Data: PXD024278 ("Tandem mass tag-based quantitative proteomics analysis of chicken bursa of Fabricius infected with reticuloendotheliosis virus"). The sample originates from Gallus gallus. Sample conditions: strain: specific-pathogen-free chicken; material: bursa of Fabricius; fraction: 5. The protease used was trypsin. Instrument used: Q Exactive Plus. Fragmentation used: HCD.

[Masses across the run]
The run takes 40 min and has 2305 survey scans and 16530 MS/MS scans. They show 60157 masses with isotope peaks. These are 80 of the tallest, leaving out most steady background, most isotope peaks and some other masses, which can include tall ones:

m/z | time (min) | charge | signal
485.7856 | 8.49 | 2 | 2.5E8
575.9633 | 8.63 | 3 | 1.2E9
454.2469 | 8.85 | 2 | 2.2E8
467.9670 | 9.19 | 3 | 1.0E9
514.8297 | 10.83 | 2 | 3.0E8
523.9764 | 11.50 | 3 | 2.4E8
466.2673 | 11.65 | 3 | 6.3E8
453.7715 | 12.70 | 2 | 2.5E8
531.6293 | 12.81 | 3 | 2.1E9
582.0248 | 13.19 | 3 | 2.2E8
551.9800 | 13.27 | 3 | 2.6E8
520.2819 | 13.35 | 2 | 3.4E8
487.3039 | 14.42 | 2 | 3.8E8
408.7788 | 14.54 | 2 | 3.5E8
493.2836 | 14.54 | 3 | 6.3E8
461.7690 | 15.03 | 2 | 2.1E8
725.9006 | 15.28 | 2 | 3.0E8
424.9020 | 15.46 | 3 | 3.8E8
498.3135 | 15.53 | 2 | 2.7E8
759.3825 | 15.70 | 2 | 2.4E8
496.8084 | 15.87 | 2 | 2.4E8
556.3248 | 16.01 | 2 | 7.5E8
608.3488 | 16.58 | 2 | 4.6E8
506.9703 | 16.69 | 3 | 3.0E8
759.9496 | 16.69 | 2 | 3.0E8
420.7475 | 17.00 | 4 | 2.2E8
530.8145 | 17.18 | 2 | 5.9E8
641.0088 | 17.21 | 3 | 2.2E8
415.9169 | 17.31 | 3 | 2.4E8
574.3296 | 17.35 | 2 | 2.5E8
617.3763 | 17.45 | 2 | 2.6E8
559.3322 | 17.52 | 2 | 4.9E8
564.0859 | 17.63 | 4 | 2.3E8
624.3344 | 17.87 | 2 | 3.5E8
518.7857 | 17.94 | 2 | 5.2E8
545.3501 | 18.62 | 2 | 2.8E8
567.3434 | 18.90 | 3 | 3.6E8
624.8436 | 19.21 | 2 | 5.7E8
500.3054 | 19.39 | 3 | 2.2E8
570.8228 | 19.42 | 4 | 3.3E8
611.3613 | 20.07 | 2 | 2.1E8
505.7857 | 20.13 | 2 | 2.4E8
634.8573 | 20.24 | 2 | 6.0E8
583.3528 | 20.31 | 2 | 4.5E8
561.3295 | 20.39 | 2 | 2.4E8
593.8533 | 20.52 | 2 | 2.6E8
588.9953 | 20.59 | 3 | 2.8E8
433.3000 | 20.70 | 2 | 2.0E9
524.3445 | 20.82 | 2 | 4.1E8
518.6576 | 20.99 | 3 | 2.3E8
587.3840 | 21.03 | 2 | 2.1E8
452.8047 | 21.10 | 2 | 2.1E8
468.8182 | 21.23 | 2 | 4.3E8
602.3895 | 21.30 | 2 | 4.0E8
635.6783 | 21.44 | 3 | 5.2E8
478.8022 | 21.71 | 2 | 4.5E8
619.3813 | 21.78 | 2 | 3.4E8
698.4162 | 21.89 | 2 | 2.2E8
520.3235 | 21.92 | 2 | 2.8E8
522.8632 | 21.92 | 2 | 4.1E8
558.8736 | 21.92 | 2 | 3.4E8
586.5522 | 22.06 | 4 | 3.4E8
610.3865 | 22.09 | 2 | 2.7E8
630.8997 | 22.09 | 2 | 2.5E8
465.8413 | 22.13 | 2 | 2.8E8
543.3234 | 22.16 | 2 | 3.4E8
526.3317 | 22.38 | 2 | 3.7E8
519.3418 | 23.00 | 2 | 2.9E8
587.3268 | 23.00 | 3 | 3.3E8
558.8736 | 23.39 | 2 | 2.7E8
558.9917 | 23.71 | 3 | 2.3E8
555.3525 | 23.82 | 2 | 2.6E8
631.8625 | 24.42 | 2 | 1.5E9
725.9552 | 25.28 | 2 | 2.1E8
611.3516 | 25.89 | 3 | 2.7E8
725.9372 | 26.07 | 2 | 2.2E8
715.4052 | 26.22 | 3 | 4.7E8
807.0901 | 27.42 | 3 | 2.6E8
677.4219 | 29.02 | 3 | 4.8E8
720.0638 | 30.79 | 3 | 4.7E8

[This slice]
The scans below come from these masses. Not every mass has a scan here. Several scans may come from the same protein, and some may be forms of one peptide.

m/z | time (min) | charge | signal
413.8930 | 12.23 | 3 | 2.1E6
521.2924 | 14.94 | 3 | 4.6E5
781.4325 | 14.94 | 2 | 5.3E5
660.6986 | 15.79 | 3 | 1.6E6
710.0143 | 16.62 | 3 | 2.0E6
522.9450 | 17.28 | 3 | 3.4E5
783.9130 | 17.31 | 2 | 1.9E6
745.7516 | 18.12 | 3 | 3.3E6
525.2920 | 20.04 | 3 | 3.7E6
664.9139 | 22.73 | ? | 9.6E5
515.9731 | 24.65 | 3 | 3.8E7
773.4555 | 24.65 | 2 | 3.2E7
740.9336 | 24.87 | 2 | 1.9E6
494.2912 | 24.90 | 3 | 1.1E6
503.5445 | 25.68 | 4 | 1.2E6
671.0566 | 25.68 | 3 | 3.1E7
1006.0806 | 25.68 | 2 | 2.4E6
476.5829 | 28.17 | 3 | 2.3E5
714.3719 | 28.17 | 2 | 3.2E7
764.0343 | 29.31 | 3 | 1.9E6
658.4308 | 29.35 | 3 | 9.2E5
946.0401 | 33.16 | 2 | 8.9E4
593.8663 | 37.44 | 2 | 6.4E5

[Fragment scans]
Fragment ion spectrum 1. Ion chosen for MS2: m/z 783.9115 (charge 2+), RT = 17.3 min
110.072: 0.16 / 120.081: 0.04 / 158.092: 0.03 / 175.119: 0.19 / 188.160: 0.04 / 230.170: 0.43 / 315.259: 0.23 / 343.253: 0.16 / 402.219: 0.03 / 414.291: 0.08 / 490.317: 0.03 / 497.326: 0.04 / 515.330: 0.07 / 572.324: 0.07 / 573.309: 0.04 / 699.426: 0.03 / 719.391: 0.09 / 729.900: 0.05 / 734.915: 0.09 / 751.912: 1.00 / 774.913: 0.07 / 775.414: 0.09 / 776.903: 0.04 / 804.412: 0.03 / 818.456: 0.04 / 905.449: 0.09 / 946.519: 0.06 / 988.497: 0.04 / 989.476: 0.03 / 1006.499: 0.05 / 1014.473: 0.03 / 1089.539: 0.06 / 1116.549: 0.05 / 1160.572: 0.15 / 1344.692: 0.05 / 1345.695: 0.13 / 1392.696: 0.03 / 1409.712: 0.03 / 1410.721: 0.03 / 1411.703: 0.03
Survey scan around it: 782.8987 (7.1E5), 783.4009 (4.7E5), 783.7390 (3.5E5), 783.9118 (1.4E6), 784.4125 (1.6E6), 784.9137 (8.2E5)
Explained peaks: 175.12 y1 +R, 515.33 y4 +QIV, 905.45 y7 +TC(cam)E, 1006.50 y8 +T, 343.25 b1 +(tmt)-I, 414.29 b2 +A, 1392.70 b10, 158.09 y1-NH3, 988.50 y8-H2O, 989.48 y8-NH3, 1089.54 y9-CH4SO, 1160.57 y10-CH4SO, 497.33 b3-CH4SO, 699.43 b5-CH4SO, 1116.55 b8-CH4SO, 315.26 a1, 751.91 precursor-CH4SO²⁺, 774.91 precursor-H2O²⁺, 230.17 cleaved tag, 775.41 precursor-H2O²⁺ M+1
Ranking:
  (tmt)-IAM(ox)TTC(cam)EQIVR (near certain)

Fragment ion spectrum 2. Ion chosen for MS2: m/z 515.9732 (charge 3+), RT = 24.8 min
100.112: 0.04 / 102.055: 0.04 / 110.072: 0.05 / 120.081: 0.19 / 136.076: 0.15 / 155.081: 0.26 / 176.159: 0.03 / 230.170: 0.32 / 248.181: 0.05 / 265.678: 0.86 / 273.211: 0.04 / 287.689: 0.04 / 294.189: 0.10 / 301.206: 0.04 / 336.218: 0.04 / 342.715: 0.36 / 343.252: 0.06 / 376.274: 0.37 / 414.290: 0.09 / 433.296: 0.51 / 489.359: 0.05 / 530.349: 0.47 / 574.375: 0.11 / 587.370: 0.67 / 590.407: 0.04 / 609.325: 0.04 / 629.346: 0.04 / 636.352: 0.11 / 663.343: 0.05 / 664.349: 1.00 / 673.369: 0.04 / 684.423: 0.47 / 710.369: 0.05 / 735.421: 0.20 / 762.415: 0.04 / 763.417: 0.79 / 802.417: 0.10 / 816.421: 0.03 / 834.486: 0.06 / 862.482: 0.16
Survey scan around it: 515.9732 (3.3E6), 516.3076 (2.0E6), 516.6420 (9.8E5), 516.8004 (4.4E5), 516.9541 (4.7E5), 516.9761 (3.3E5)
Explained peaks: 376.27 y1 +K(tmt), 433.30 y2 +G, 530.35 y3 +P, 265.68 y3²⁺, 587.37 y4 +G, 294.19 y4²⁺, 684.42 y5 +P, 342.72 y5²⁺, 301.21 b1 +(tmt)-A, 664.35 b4 +TDF, 763.42 b5 +V, 862.48 b6 +V, 273.21 a1, 636.35 a4, 735.42 a5, 834.49 a6, 155.08 int(PG), 120.08 F immonium, 230.17 cleaved tag
Ranking:
  (tmt)-ATDFVVPGPGK(tmt) (near certain)

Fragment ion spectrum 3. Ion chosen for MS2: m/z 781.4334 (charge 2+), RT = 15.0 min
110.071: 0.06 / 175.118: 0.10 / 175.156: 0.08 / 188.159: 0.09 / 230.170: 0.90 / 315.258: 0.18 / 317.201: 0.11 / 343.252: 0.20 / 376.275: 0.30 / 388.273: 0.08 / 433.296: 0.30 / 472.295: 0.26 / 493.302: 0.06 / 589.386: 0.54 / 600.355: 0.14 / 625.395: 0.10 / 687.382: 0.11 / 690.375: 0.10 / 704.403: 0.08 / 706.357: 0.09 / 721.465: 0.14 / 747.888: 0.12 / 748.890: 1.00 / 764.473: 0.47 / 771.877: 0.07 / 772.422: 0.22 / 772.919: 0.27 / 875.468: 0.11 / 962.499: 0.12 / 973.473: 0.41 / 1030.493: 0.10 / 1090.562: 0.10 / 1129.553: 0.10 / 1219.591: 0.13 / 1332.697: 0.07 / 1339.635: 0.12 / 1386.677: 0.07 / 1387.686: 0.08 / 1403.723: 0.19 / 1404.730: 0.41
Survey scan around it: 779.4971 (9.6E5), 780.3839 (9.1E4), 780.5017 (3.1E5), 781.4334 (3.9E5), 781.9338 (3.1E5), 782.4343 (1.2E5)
Explained peaks: 376.28 y1 +K(tmt), 433.30 y2 +G, 589.39 y4 +GV, 704.40 y5 +D, 875.47 y7 +GN, 962.50 y8 +S, 1090.56 y9 +Q, 1219.59 y10 +E, 343.25 b1 +(tmt)-L, 472.30 b2 +E, 600.36 b3 +Q, 687.38 b4 +S, 973.47 b7 +GND, 1030.49 b8 +G, 1129.55 b9 +V, 315.26 a1, 772.42 precursor-H2O²⁺, 772.92 precursor-NH3²⁺, 230.17 cleaved tag
Ranking:
  (tmt)-LEQSGNDGVGK(tmt) (near certain)

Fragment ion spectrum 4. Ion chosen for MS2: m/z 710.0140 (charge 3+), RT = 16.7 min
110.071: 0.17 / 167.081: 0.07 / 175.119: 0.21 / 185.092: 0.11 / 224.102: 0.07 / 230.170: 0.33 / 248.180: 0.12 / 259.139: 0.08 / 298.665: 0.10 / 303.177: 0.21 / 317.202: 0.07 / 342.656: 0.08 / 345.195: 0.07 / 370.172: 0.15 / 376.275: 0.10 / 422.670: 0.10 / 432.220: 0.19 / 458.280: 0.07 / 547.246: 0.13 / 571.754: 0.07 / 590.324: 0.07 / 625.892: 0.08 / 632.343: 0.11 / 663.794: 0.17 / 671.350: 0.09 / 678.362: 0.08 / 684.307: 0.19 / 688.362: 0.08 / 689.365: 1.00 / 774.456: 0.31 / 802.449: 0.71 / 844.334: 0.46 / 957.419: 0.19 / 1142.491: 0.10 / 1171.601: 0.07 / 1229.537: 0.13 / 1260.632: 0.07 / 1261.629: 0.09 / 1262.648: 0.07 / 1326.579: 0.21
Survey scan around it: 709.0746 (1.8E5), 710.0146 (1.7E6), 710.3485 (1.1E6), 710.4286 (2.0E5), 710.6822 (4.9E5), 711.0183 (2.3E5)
Explained peaks: 175.12 y1 +R, 303.18 y2 +Q, 432.22 y3 +E, 547.25 y4 +D, 684.31 y5 +H, 342.66 y5²⁺, 844.33 y6 +C(cam), 422.67 y6²⁺, 957.42 y7 +I, 1142.49 y9 +GQ, 571.75 y9²⁺, 1229.54 y10 +S, 1326.58 y11 +P, 663.79 y11²⁺, 345.20 b1 +(tmt)-D, 458.28 b2 +L, 632.34 b4 +SS, 689.37 b5 +G, 802.45 b6 +L, 671.35 b5-H2O, 317.20 a1, 774.46 a6, 167.08 int(PS-H2O), 185.09 int(PS), 370.17 int(PSGQ), 110.07 H immonium, 230.17 cleaved tag
Ranking:
  (tmt)-DLSSGLPSGQIC(cam)HDEQR (near certain)

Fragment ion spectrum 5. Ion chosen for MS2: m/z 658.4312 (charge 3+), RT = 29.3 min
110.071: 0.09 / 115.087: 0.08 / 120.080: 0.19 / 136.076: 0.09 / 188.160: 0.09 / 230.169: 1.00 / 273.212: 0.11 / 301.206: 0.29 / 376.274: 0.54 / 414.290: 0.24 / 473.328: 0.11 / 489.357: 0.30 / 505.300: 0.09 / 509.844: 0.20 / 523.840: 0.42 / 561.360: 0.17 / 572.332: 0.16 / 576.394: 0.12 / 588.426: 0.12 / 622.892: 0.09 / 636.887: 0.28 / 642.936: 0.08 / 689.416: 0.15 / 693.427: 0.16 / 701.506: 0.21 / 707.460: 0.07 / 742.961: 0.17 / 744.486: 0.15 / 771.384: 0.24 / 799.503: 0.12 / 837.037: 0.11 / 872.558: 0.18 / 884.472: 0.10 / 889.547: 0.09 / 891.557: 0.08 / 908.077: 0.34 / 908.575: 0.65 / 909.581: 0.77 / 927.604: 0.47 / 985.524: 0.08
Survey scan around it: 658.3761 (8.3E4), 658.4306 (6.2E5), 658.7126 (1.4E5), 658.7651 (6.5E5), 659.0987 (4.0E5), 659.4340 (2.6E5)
Explained peaks: 376.27 y1 +K(tmt), 489.36 y2 +L, 588.43 y3 +V, 701.51 y4 +L, 927.60 y6 +PE, 642.94 y7²⁺ +K(tmt), 837.04 y10²⁺ +LFQ, 301.21 b1 +(tmt)-A, 414.29 b2 +L, 561.36 b3 +F, 689.42 b4 +Q, 523.84 b5²⁺ +K(tmt), 636.89 b7²⁺ +PE, 693.43 b8²⁺ +L, 742.96 b9²⁺ +V, 799.50 b10²⁺ +L, 273.21 a1, 120.08 F immonium, 230.17 cleaved tag
Ranking:
  (tmt)-ALFQK(tmt)PELVLK(tmt) (near certain)

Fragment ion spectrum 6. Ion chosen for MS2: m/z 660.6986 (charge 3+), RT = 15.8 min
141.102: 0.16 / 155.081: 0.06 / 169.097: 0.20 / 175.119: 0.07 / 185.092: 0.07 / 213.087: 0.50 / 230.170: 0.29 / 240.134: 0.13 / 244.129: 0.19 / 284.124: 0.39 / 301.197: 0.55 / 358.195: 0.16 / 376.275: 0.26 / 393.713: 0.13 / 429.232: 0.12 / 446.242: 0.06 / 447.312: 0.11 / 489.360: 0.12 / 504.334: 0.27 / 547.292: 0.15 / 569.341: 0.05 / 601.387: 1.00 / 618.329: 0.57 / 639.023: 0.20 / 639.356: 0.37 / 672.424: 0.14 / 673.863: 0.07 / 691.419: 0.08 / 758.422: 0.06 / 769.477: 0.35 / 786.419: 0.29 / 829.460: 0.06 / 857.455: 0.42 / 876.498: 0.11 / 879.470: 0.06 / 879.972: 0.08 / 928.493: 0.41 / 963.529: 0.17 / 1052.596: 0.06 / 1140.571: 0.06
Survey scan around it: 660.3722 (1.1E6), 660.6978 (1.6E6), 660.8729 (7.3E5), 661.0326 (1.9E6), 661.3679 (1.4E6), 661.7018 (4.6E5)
Explained peaks: 376.28 y1 +K(tmt), 447.31 y2 +A, 504.33 y3 +G, 601.39 y4 +P, 301.20 y4²⁺, 672.42 y5 +A, 769.48 y6 +P, 1052.60 y9 +PDA, 446.24 b2 +(tmt)-SE, 547.29 b3 +T, 618.33 b4 +A, 786.42 b6 +PA, 857.46 b7 +A, 928.49 b8 +A, 1140.57 b10 +PD, 758.42 a6, 829.46 a7, 141.10 int(AP-CO), 155.08 int(PG), 169.10 int(AP), 185.09 int(PD-CO), 213.09 int(PD), 240.13 int(APA), 284.12 int(APD), 230.17 cleaved tag
Ranking:
  (tmt)-SETAPAAAPDAPAPGAK(tmt) (near certain)

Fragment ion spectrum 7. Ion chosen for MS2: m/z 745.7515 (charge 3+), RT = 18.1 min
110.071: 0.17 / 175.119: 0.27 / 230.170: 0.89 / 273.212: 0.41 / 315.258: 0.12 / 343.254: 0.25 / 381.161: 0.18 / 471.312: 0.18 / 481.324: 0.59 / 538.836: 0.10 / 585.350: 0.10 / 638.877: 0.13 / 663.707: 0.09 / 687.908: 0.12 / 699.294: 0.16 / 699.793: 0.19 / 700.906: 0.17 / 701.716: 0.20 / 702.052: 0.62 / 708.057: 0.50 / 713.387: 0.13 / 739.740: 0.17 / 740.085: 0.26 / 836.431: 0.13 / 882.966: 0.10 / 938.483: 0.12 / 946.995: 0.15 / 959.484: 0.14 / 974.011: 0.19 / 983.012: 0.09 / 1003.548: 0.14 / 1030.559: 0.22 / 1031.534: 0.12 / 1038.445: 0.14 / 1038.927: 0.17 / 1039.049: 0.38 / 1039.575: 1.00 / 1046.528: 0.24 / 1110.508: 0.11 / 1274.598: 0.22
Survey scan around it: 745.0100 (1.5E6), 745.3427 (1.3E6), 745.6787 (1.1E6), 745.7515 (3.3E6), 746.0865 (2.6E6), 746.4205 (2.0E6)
Explained peaks: 481.32 y4²⁺, 538.84 y5²⁺ +D, 638.88 y7²⁺ +AE, 882.97 y12²⁺, 947.00 y13²⁺ +Q, 343.25 b1 +(tmt)-L, 471.31 b2 +Q, 585.35 b3 +N, 959.48 b7, 1274.60 b10 +AED, 938.48 y13-NH3²⁺, 315.26 a1, 739.74 precursor-H2O³⁺, 230.17 cleaved tag
Ranking:
  (tmt)-LQNASSEAEDK(tmt)K(tmt)DL (very likely)

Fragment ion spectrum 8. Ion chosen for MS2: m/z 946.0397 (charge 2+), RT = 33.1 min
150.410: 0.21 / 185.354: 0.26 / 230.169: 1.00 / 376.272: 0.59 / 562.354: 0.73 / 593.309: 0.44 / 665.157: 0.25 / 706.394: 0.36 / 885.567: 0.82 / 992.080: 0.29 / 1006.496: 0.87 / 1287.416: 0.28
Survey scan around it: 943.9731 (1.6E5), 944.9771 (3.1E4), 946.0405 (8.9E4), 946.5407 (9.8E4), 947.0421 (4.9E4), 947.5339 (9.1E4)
Explained peaks: 376.27 y1 +K(tmt), 562.35 y2 +W, 885.57 y5 +PIL, 593.31 b3 +(tmt)-FSE, 706.39 b4 +L, 1006.50 b7 +AND, 230.17 cleaved tag
Ranking:
  (tmt)-FSELANDPILWK(tmt) (very likely)

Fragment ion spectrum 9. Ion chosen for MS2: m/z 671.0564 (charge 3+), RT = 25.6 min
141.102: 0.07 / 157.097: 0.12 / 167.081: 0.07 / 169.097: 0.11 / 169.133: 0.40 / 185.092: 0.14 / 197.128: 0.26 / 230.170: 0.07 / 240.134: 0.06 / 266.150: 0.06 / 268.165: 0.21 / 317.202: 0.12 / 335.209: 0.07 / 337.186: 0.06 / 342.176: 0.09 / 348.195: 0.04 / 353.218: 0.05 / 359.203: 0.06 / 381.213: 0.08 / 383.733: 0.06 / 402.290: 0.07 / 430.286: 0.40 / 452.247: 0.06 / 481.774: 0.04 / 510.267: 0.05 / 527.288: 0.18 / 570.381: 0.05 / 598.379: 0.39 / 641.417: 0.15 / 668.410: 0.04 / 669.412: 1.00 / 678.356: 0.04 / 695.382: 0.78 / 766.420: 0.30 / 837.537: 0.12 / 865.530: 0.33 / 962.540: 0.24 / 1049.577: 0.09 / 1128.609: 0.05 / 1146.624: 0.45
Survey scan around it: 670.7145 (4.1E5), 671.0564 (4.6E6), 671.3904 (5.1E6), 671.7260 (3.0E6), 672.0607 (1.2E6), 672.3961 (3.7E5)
Explained peaks: 359.20 y3 +PSR, 527.29 y5 +PA, 695.38 y7 +PA, 348.20 y7²⁺, 766.42 y8 +A, 962.54 y10 +PV, 481.77 y10²⁺, 1049.58 y11 +S, 1146.62 y12 +P, 317.20 b1 +(tmt)-S, 430.29 b2 +L, 598.38 b4 +PA, 669.41 b5 +A, 865.53 b7 +PV, 342.18 y3-NH3, 510.27 y5-NH3, 678.36 y7-NH3, 1128.61 y12-H2O, 402.29 a2, 570.38 a4, 641.42 a5, 837.54 a7, 141.10 int(PA-CO), 157.10 int(PS-CO), 167.08 int(PS-H2O), 169.10 int(PA), 169.13 int(PV-CO), 185.09 int(PS), 197.13 int(PV), 240.13 int(PAA), 266.15 int(PAP), 268.17 int(APV), 337.19 int(PAAP), 353.22 int(LPAA), 381.21 int(PVPS), 452.25 int(PSPVA), 230.17 cleaved tag
Ranking:
  (tmt)-SLPAAPVPSPVAPAPAPSR (near certain)

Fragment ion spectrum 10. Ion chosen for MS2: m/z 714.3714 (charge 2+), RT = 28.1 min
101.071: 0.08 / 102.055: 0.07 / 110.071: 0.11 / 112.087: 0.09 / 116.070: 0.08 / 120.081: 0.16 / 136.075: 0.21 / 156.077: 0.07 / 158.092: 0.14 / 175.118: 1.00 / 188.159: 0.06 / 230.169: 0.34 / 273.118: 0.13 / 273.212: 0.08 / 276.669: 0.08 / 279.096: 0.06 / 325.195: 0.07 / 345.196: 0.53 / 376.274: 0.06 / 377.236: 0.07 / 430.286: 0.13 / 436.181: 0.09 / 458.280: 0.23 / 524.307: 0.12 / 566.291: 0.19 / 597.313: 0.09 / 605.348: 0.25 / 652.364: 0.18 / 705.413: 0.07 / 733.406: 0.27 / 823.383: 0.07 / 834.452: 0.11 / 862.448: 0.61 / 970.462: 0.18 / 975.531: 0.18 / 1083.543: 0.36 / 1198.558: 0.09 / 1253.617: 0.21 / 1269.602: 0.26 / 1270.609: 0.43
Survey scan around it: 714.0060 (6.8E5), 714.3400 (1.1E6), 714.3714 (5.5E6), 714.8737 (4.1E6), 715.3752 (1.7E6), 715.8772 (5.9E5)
Explained peaks: 175.12 y1 +R, 566.29 y4 +IYD, 970.46 y7 +FQE, 1083.54 y8 +I, 345.20 b1 +(tmt)-D, 458.28 b2 +I, 605.35 b3 +F, 733.41 b4 +Q, 862.45 b5 +E, 975.53 b6 +I, 1253.62 b8 +YD, 158.09 y1-NH3, 273.12 y2-NH3, 436.18 y3-NH3, 430.29 a2, 705.41 a4, 834.45 a5, 279.10 int(YD), 101.07 Q immonium, 102.06 E immonium, 112.09 R-NH3 immonium, 120.08 F immonium, 136.08 Y immonium, 230.17 cleaved tag
Ranking:
  (tmt)-DIFQEIYDR (near certain)

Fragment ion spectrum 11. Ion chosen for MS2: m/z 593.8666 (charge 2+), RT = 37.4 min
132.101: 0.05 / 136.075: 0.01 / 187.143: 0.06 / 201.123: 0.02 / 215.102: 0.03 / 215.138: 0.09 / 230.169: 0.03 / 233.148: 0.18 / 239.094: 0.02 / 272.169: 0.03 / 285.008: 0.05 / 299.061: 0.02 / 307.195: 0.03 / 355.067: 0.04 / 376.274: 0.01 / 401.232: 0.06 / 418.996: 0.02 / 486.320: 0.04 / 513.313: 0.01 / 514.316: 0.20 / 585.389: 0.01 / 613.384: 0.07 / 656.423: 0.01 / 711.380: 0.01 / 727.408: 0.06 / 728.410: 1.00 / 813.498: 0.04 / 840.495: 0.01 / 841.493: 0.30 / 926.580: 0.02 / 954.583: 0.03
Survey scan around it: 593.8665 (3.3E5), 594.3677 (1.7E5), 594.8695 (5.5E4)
Explained peaks: 132.10 y1 +L, 233.15 y2 +T, 401.23 b2 +(tmt)-GN, 514.32 b3 +L, 613.38 b4 +V, 728.41 b5 +D, 841.49 b6 +L, 954.58 b7 +I, 215.14 y2-H2O, 711.38 b5-NH3, 486.32 a3, 585.39 a4, 813.50 a6, 926.58 a7, 215.10 int(VD), 230.17 cleaved tag
Ranking:
  (tmt)-GNLVDLITL (near certain)

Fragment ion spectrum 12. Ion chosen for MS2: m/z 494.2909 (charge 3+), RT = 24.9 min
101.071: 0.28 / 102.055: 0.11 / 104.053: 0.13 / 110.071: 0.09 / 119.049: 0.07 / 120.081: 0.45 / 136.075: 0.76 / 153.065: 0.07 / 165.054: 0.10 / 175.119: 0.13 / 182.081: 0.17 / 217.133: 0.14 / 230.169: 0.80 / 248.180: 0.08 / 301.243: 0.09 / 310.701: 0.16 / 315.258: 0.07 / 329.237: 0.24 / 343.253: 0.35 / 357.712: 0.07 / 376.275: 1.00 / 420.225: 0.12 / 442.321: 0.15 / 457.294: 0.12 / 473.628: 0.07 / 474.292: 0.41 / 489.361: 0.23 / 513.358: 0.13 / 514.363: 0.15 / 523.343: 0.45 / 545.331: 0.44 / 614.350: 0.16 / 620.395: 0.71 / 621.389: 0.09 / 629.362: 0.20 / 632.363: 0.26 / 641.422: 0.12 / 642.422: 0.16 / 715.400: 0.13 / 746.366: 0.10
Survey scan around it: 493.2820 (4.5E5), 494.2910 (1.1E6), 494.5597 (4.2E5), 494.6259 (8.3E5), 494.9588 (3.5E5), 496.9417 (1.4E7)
Explained peaks: 376.28 y1 +K(tmt), 523.34 y2 +F, 620.40 y3 +P, 310.70 y3²⁺, 343.25 b1 +(tmt)-L, 474.29 b2 +M, 545.33 b3 +A, 632.36 b4 +S, 614.35 b4-H2O, 715.40 b5-H2O, 315.26 a1, 101.07 Q immonium, 104.05 M immonium, 120.08 F immonium, 230.17 cleaved tag
Ranking:
  (tmt)-LMASTQPFK(tmt) (near certain)

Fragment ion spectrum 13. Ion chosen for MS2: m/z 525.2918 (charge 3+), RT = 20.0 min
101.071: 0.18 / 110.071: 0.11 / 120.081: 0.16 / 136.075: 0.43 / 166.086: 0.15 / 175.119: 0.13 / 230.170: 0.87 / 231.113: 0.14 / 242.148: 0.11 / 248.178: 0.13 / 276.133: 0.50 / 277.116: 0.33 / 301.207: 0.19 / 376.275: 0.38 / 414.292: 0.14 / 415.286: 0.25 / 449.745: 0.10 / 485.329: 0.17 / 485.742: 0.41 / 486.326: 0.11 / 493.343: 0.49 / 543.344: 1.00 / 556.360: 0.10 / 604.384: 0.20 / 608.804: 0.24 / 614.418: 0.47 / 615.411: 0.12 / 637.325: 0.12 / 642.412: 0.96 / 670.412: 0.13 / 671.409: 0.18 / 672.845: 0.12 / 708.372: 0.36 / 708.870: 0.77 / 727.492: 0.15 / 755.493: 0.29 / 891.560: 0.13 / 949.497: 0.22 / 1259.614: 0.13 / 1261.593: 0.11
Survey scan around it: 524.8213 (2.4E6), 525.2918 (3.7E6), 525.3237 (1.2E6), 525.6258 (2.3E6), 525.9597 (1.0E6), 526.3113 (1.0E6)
Explained peaks: 376.28 y1 +K(tmt), 604.38 y3 +VE, 637.33 y10²⁺, 301.21 b1 +(tmt)-A, 414.29 b2 +L, 485.33 b3 +A, 556.36 b4 +A, 670.41 b6 +GG, 642.41 a6, 136.08 Y immonium, 230.17 cleaved tag
Ranking:
  (tmt)-ALAAGGYDVEK(tmt) with a sodium ion in place of a proton (+21.982 Da); the site is not settled (very likely)

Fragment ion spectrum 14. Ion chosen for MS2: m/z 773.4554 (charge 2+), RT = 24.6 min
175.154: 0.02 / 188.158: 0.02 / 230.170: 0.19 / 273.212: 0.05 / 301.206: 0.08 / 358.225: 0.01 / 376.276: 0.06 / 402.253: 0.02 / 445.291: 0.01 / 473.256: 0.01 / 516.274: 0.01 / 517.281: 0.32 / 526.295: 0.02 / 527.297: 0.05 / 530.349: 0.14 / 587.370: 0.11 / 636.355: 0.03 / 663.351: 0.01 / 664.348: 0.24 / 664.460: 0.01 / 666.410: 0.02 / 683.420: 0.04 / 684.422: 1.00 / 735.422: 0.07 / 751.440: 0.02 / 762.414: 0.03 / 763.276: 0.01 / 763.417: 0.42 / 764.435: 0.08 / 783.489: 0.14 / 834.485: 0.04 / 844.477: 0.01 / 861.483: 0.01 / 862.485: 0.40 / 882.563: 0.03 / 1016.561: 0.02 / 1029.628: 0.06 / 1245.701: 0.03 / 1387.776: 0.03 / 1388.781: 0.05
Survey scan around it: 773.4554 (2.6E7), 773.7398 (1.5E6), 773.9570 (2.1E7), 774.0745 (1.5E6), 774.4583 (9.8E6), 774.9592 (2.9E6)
The same neutral mass as scan 2, in a different charge state and at about the same time. Shared peaks include that scan's b1, b4, b5, b6, y1, y3, y4 and y5.
Explained peaks: 376.28 y1 +K(tmt), 530.35 y3 +PG, 587.37 y4 +G, 684.42 y5 +P, 783.49 y6 +V, 882.56 y7 +V, 1029.63 y8 +F, 1245.70 y10 +TD, 301.21 b1 +(tmt)-A, 402.25 b2 +T, 517.28 b3 +D, 664.35 b4 +F, 763.42 b5 +V, 862.49 b6 +V, 1016.56 b8 +PG, 844.48 b6-H2O, 273.21 a1, 636.36 a4, 735.42 a5, 834.49 a6, 230.17 cleaved tag
Ranking:
  (tmt)-ATDFVVPGPGK(tmt) (near certain)

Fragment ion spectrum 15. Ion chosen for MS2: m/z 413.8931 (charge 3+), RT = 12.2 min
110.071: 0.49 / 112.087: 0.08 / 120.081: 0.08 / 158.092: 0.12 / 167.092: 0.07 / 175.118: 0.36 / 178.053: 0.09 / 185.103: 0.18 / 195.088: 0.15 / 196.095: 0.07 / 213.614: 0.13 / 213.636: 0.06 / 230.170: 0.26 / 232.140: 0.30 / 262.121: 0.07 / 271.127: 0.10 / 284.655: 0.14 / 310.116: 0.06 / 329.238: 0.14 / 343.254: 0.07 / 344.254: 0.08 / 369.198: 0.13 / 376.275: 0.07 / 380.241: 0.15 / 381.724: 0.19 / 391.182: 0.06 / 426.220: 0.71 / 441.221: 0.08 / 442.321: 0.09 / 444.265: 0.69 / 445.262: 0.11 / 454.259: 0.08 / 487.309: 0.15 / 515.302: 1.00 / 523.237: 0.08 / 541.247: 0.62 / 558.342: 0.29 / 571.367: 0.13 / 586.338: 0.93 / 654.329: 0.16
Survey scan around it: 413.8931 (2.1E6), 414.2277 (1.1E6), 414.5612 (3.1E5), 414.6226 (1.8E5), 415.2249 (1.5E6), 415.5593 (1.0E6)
Explained peaks: 175.12 y1 +R, 232.14 y2 +G, 369.20 y3 +H, 185.10 y3²⁺, 426.22 y4 +G, 213.61 y4²⁺, 541.25 y5 +D, 271.13 y5²⁺, 654.33 y6 +L, 329.24 b1 +(tmt)-V, 444.27 b2 +D, 515.30 b3 +A, 586.34 b4 +A, 158.09 y1-NH3, 523.24 y5-H2O, 262.12 y5-H2O²⁺, 487.31 a3, 558.34 a4, 167.09 int(GH-CO), 195.09 int(GH), 310.12 int(DGH), 110.07 H immonium, 112.09 R-NH3 immonium, 230.17 cleaved tag
Ranking:
  (tmt)-VDAALDGHGR (near certain)

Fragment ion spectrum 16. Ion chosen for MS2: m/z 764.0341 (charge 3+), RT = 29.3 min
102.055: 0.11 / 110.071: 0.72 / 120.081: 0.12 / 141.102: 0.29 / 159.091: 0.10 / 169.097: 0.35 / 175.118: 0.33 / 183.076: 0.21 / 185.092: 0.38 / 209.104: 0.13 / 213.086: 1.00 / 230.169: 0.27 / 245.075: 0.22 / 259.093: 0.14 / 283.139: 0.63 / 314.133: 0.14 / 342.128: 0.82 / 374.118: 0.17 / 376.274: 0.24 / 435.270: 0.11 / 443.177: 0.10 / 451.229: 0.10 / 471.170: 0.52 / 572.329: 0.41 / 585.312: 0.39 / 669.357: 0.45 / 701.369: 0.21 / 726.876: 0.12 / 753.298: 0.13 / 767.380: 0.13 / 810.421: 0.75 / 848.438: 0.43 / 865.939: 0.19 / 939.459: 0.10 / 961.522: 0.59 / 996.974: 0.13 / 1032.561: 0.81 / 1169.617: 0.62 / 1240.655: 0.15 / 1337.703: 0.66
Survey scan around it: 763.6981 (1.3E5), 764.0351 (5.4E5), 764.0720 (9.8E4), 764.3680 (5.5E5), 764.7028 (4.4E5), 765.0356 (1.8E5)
Explained peaks: 175.12 y1 +R, 435.27 y3 +FI, 572.33 y4 +H, 701.37 y5 +E, 848.44 y6 +F, 961.52 y7 +L, 1032.56 y8 +A, 1169.62 y9 +H, 585.31 y9²⁺, 1240.66 y10 +A, 1337.70 y11 +P, 669.36 y11²⁺, 810.42 y14²⁺ +PAN, 939.46 y16²⁺ +EE, 996.97 y17²⁺ +D, 865.94 y15-H2O²⁺, 183.08 b2-H2O, 102.06 a1, 141.10 int(AP-CO), 169.10 int(AP), 185.09 int(PD-CO), 209.10 int(AH), 213.09 int(PD), 245.08 int(DE), 259.09 int(EE), 283.14 int(PAN), 342.13 int(PDE), 374.12 int(DEE), 451.23 int(PANPA), 471.17 int(PDEE), 110.07 H immonium, 120.08 F immonium
Ranking:
  (ac)-SAPDEEPANPAHALFEHFIR (near certain)

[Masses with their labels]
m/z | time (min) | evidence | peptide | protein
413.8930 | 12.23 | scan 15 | (tmt)-VDAALDGHGR | GNB1L
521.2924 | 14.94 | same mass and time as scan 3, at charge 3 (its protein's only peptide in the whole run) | (tmt)-LEQSGNDGVGK(tmt) | EXOC3L (rests on one peptide)
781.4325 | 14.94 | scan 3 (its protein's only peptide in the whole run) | (tmt)-LEQSGNDGVGK(tmt) | EXOC3L (rests on one peptide)
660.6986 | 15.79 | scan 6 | (tmt)-SETAPAAAPDAPAPGAK(tmt) | Histone H1.01 (P08284)
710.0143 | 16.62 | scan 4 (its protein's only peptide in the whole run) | (tmt)-DLSSGLPSGQIC(cam)HDEQR | NCKIPSD (rests on one peptide)
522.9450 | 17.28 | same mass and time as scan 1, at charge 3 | (tmt)-IAM(ox)TTC(cam)EQIVR | CNOT1
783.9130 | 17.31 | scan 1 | (tmt)-IAM(ox)TTC(cam)EQIVR | CNOT1
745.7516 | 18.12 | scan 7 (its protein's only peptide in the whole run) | (tmt)-LQNASSEAEDK(tmt)K(tmt)DL | BCAP29 (rests on one peptide)
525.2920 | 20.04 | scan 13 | (tmt)-ALAAGGYDVEK(tmt), carrying a sodium ion in place of a proton (+21.982 Da) at an undetermined site | Histone H1.01 (P08284)
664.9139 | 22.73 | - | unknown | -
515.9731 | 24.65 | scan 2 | (tmt)-ATDFVVPGPGK(tmt) | IDH1
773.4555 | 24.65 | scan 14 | (tmt)-ATDFVVPGPGK(tmt) | IDH1
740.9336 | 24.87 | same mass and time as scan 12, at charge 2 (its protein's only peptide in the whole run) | (tmt)-LMASTQPFK(tmt) | PARN (rests on one peptide)
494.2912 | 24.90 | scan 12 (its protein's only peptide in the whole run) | (tmt)-LMASTQPFK(tmt) | PARN (rests on one peptide)
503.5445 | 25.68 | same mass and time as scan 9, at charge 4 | (tmt)-SLPAAPVPSPVAPAPAPSR | Hematological and neurological expressed 1 protein (Q5ZMA4)
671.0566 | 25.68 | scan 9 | (tmt)-SLPAAPVPSPVAPAPAPSR | Hematological and neurological expressed 1 protein (Q5ZMA4)
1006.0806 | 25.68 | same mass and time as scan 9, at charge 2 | (tmt)-SLPAAPVPSPVAPAPAPSR | Hematological and neurological expressed 1 protein (Q5ZMA4)
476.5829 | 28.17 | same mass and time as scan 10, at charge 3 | (tmt)-DIFQEIYDR | IDH1
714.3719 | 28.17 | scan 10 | (tmt)-DIFQEIYDR | IDH1
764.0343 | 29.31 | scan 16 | (ac)-SAPDEEPANPAHALFEHFIR | MICAL1
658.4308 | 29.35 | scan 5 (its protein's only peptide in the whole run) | (tmt)-ALFQK(tmt)PELVLK(tmt) | Gem-associated protein 4 (Q5F3G4) (rests on one peptide)
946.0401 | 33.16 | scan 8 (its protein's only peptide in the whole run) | (tmt)-FSELANDPILWK(tmt) | FBXO11 (rests on one peptide)
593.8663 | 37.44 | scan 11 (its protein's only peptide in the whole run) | (tmt)-GNLVDLITL | Muskelin (Q5ZI84) (rests on one peptide)

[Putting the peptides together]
- Scans 2, 10 and 14: 2 peptides of Isocitrate dehydrogenase [NADP] (IDH1, A0A8V0ZPK4). These scans cover residues 170-180 and 254-262 of its 444 residues.
- Scans 6 and 13: 2 peptides of Histone H1.01 (P08284). These scans cover residues 2-18 and 66-76 of its 219 residues.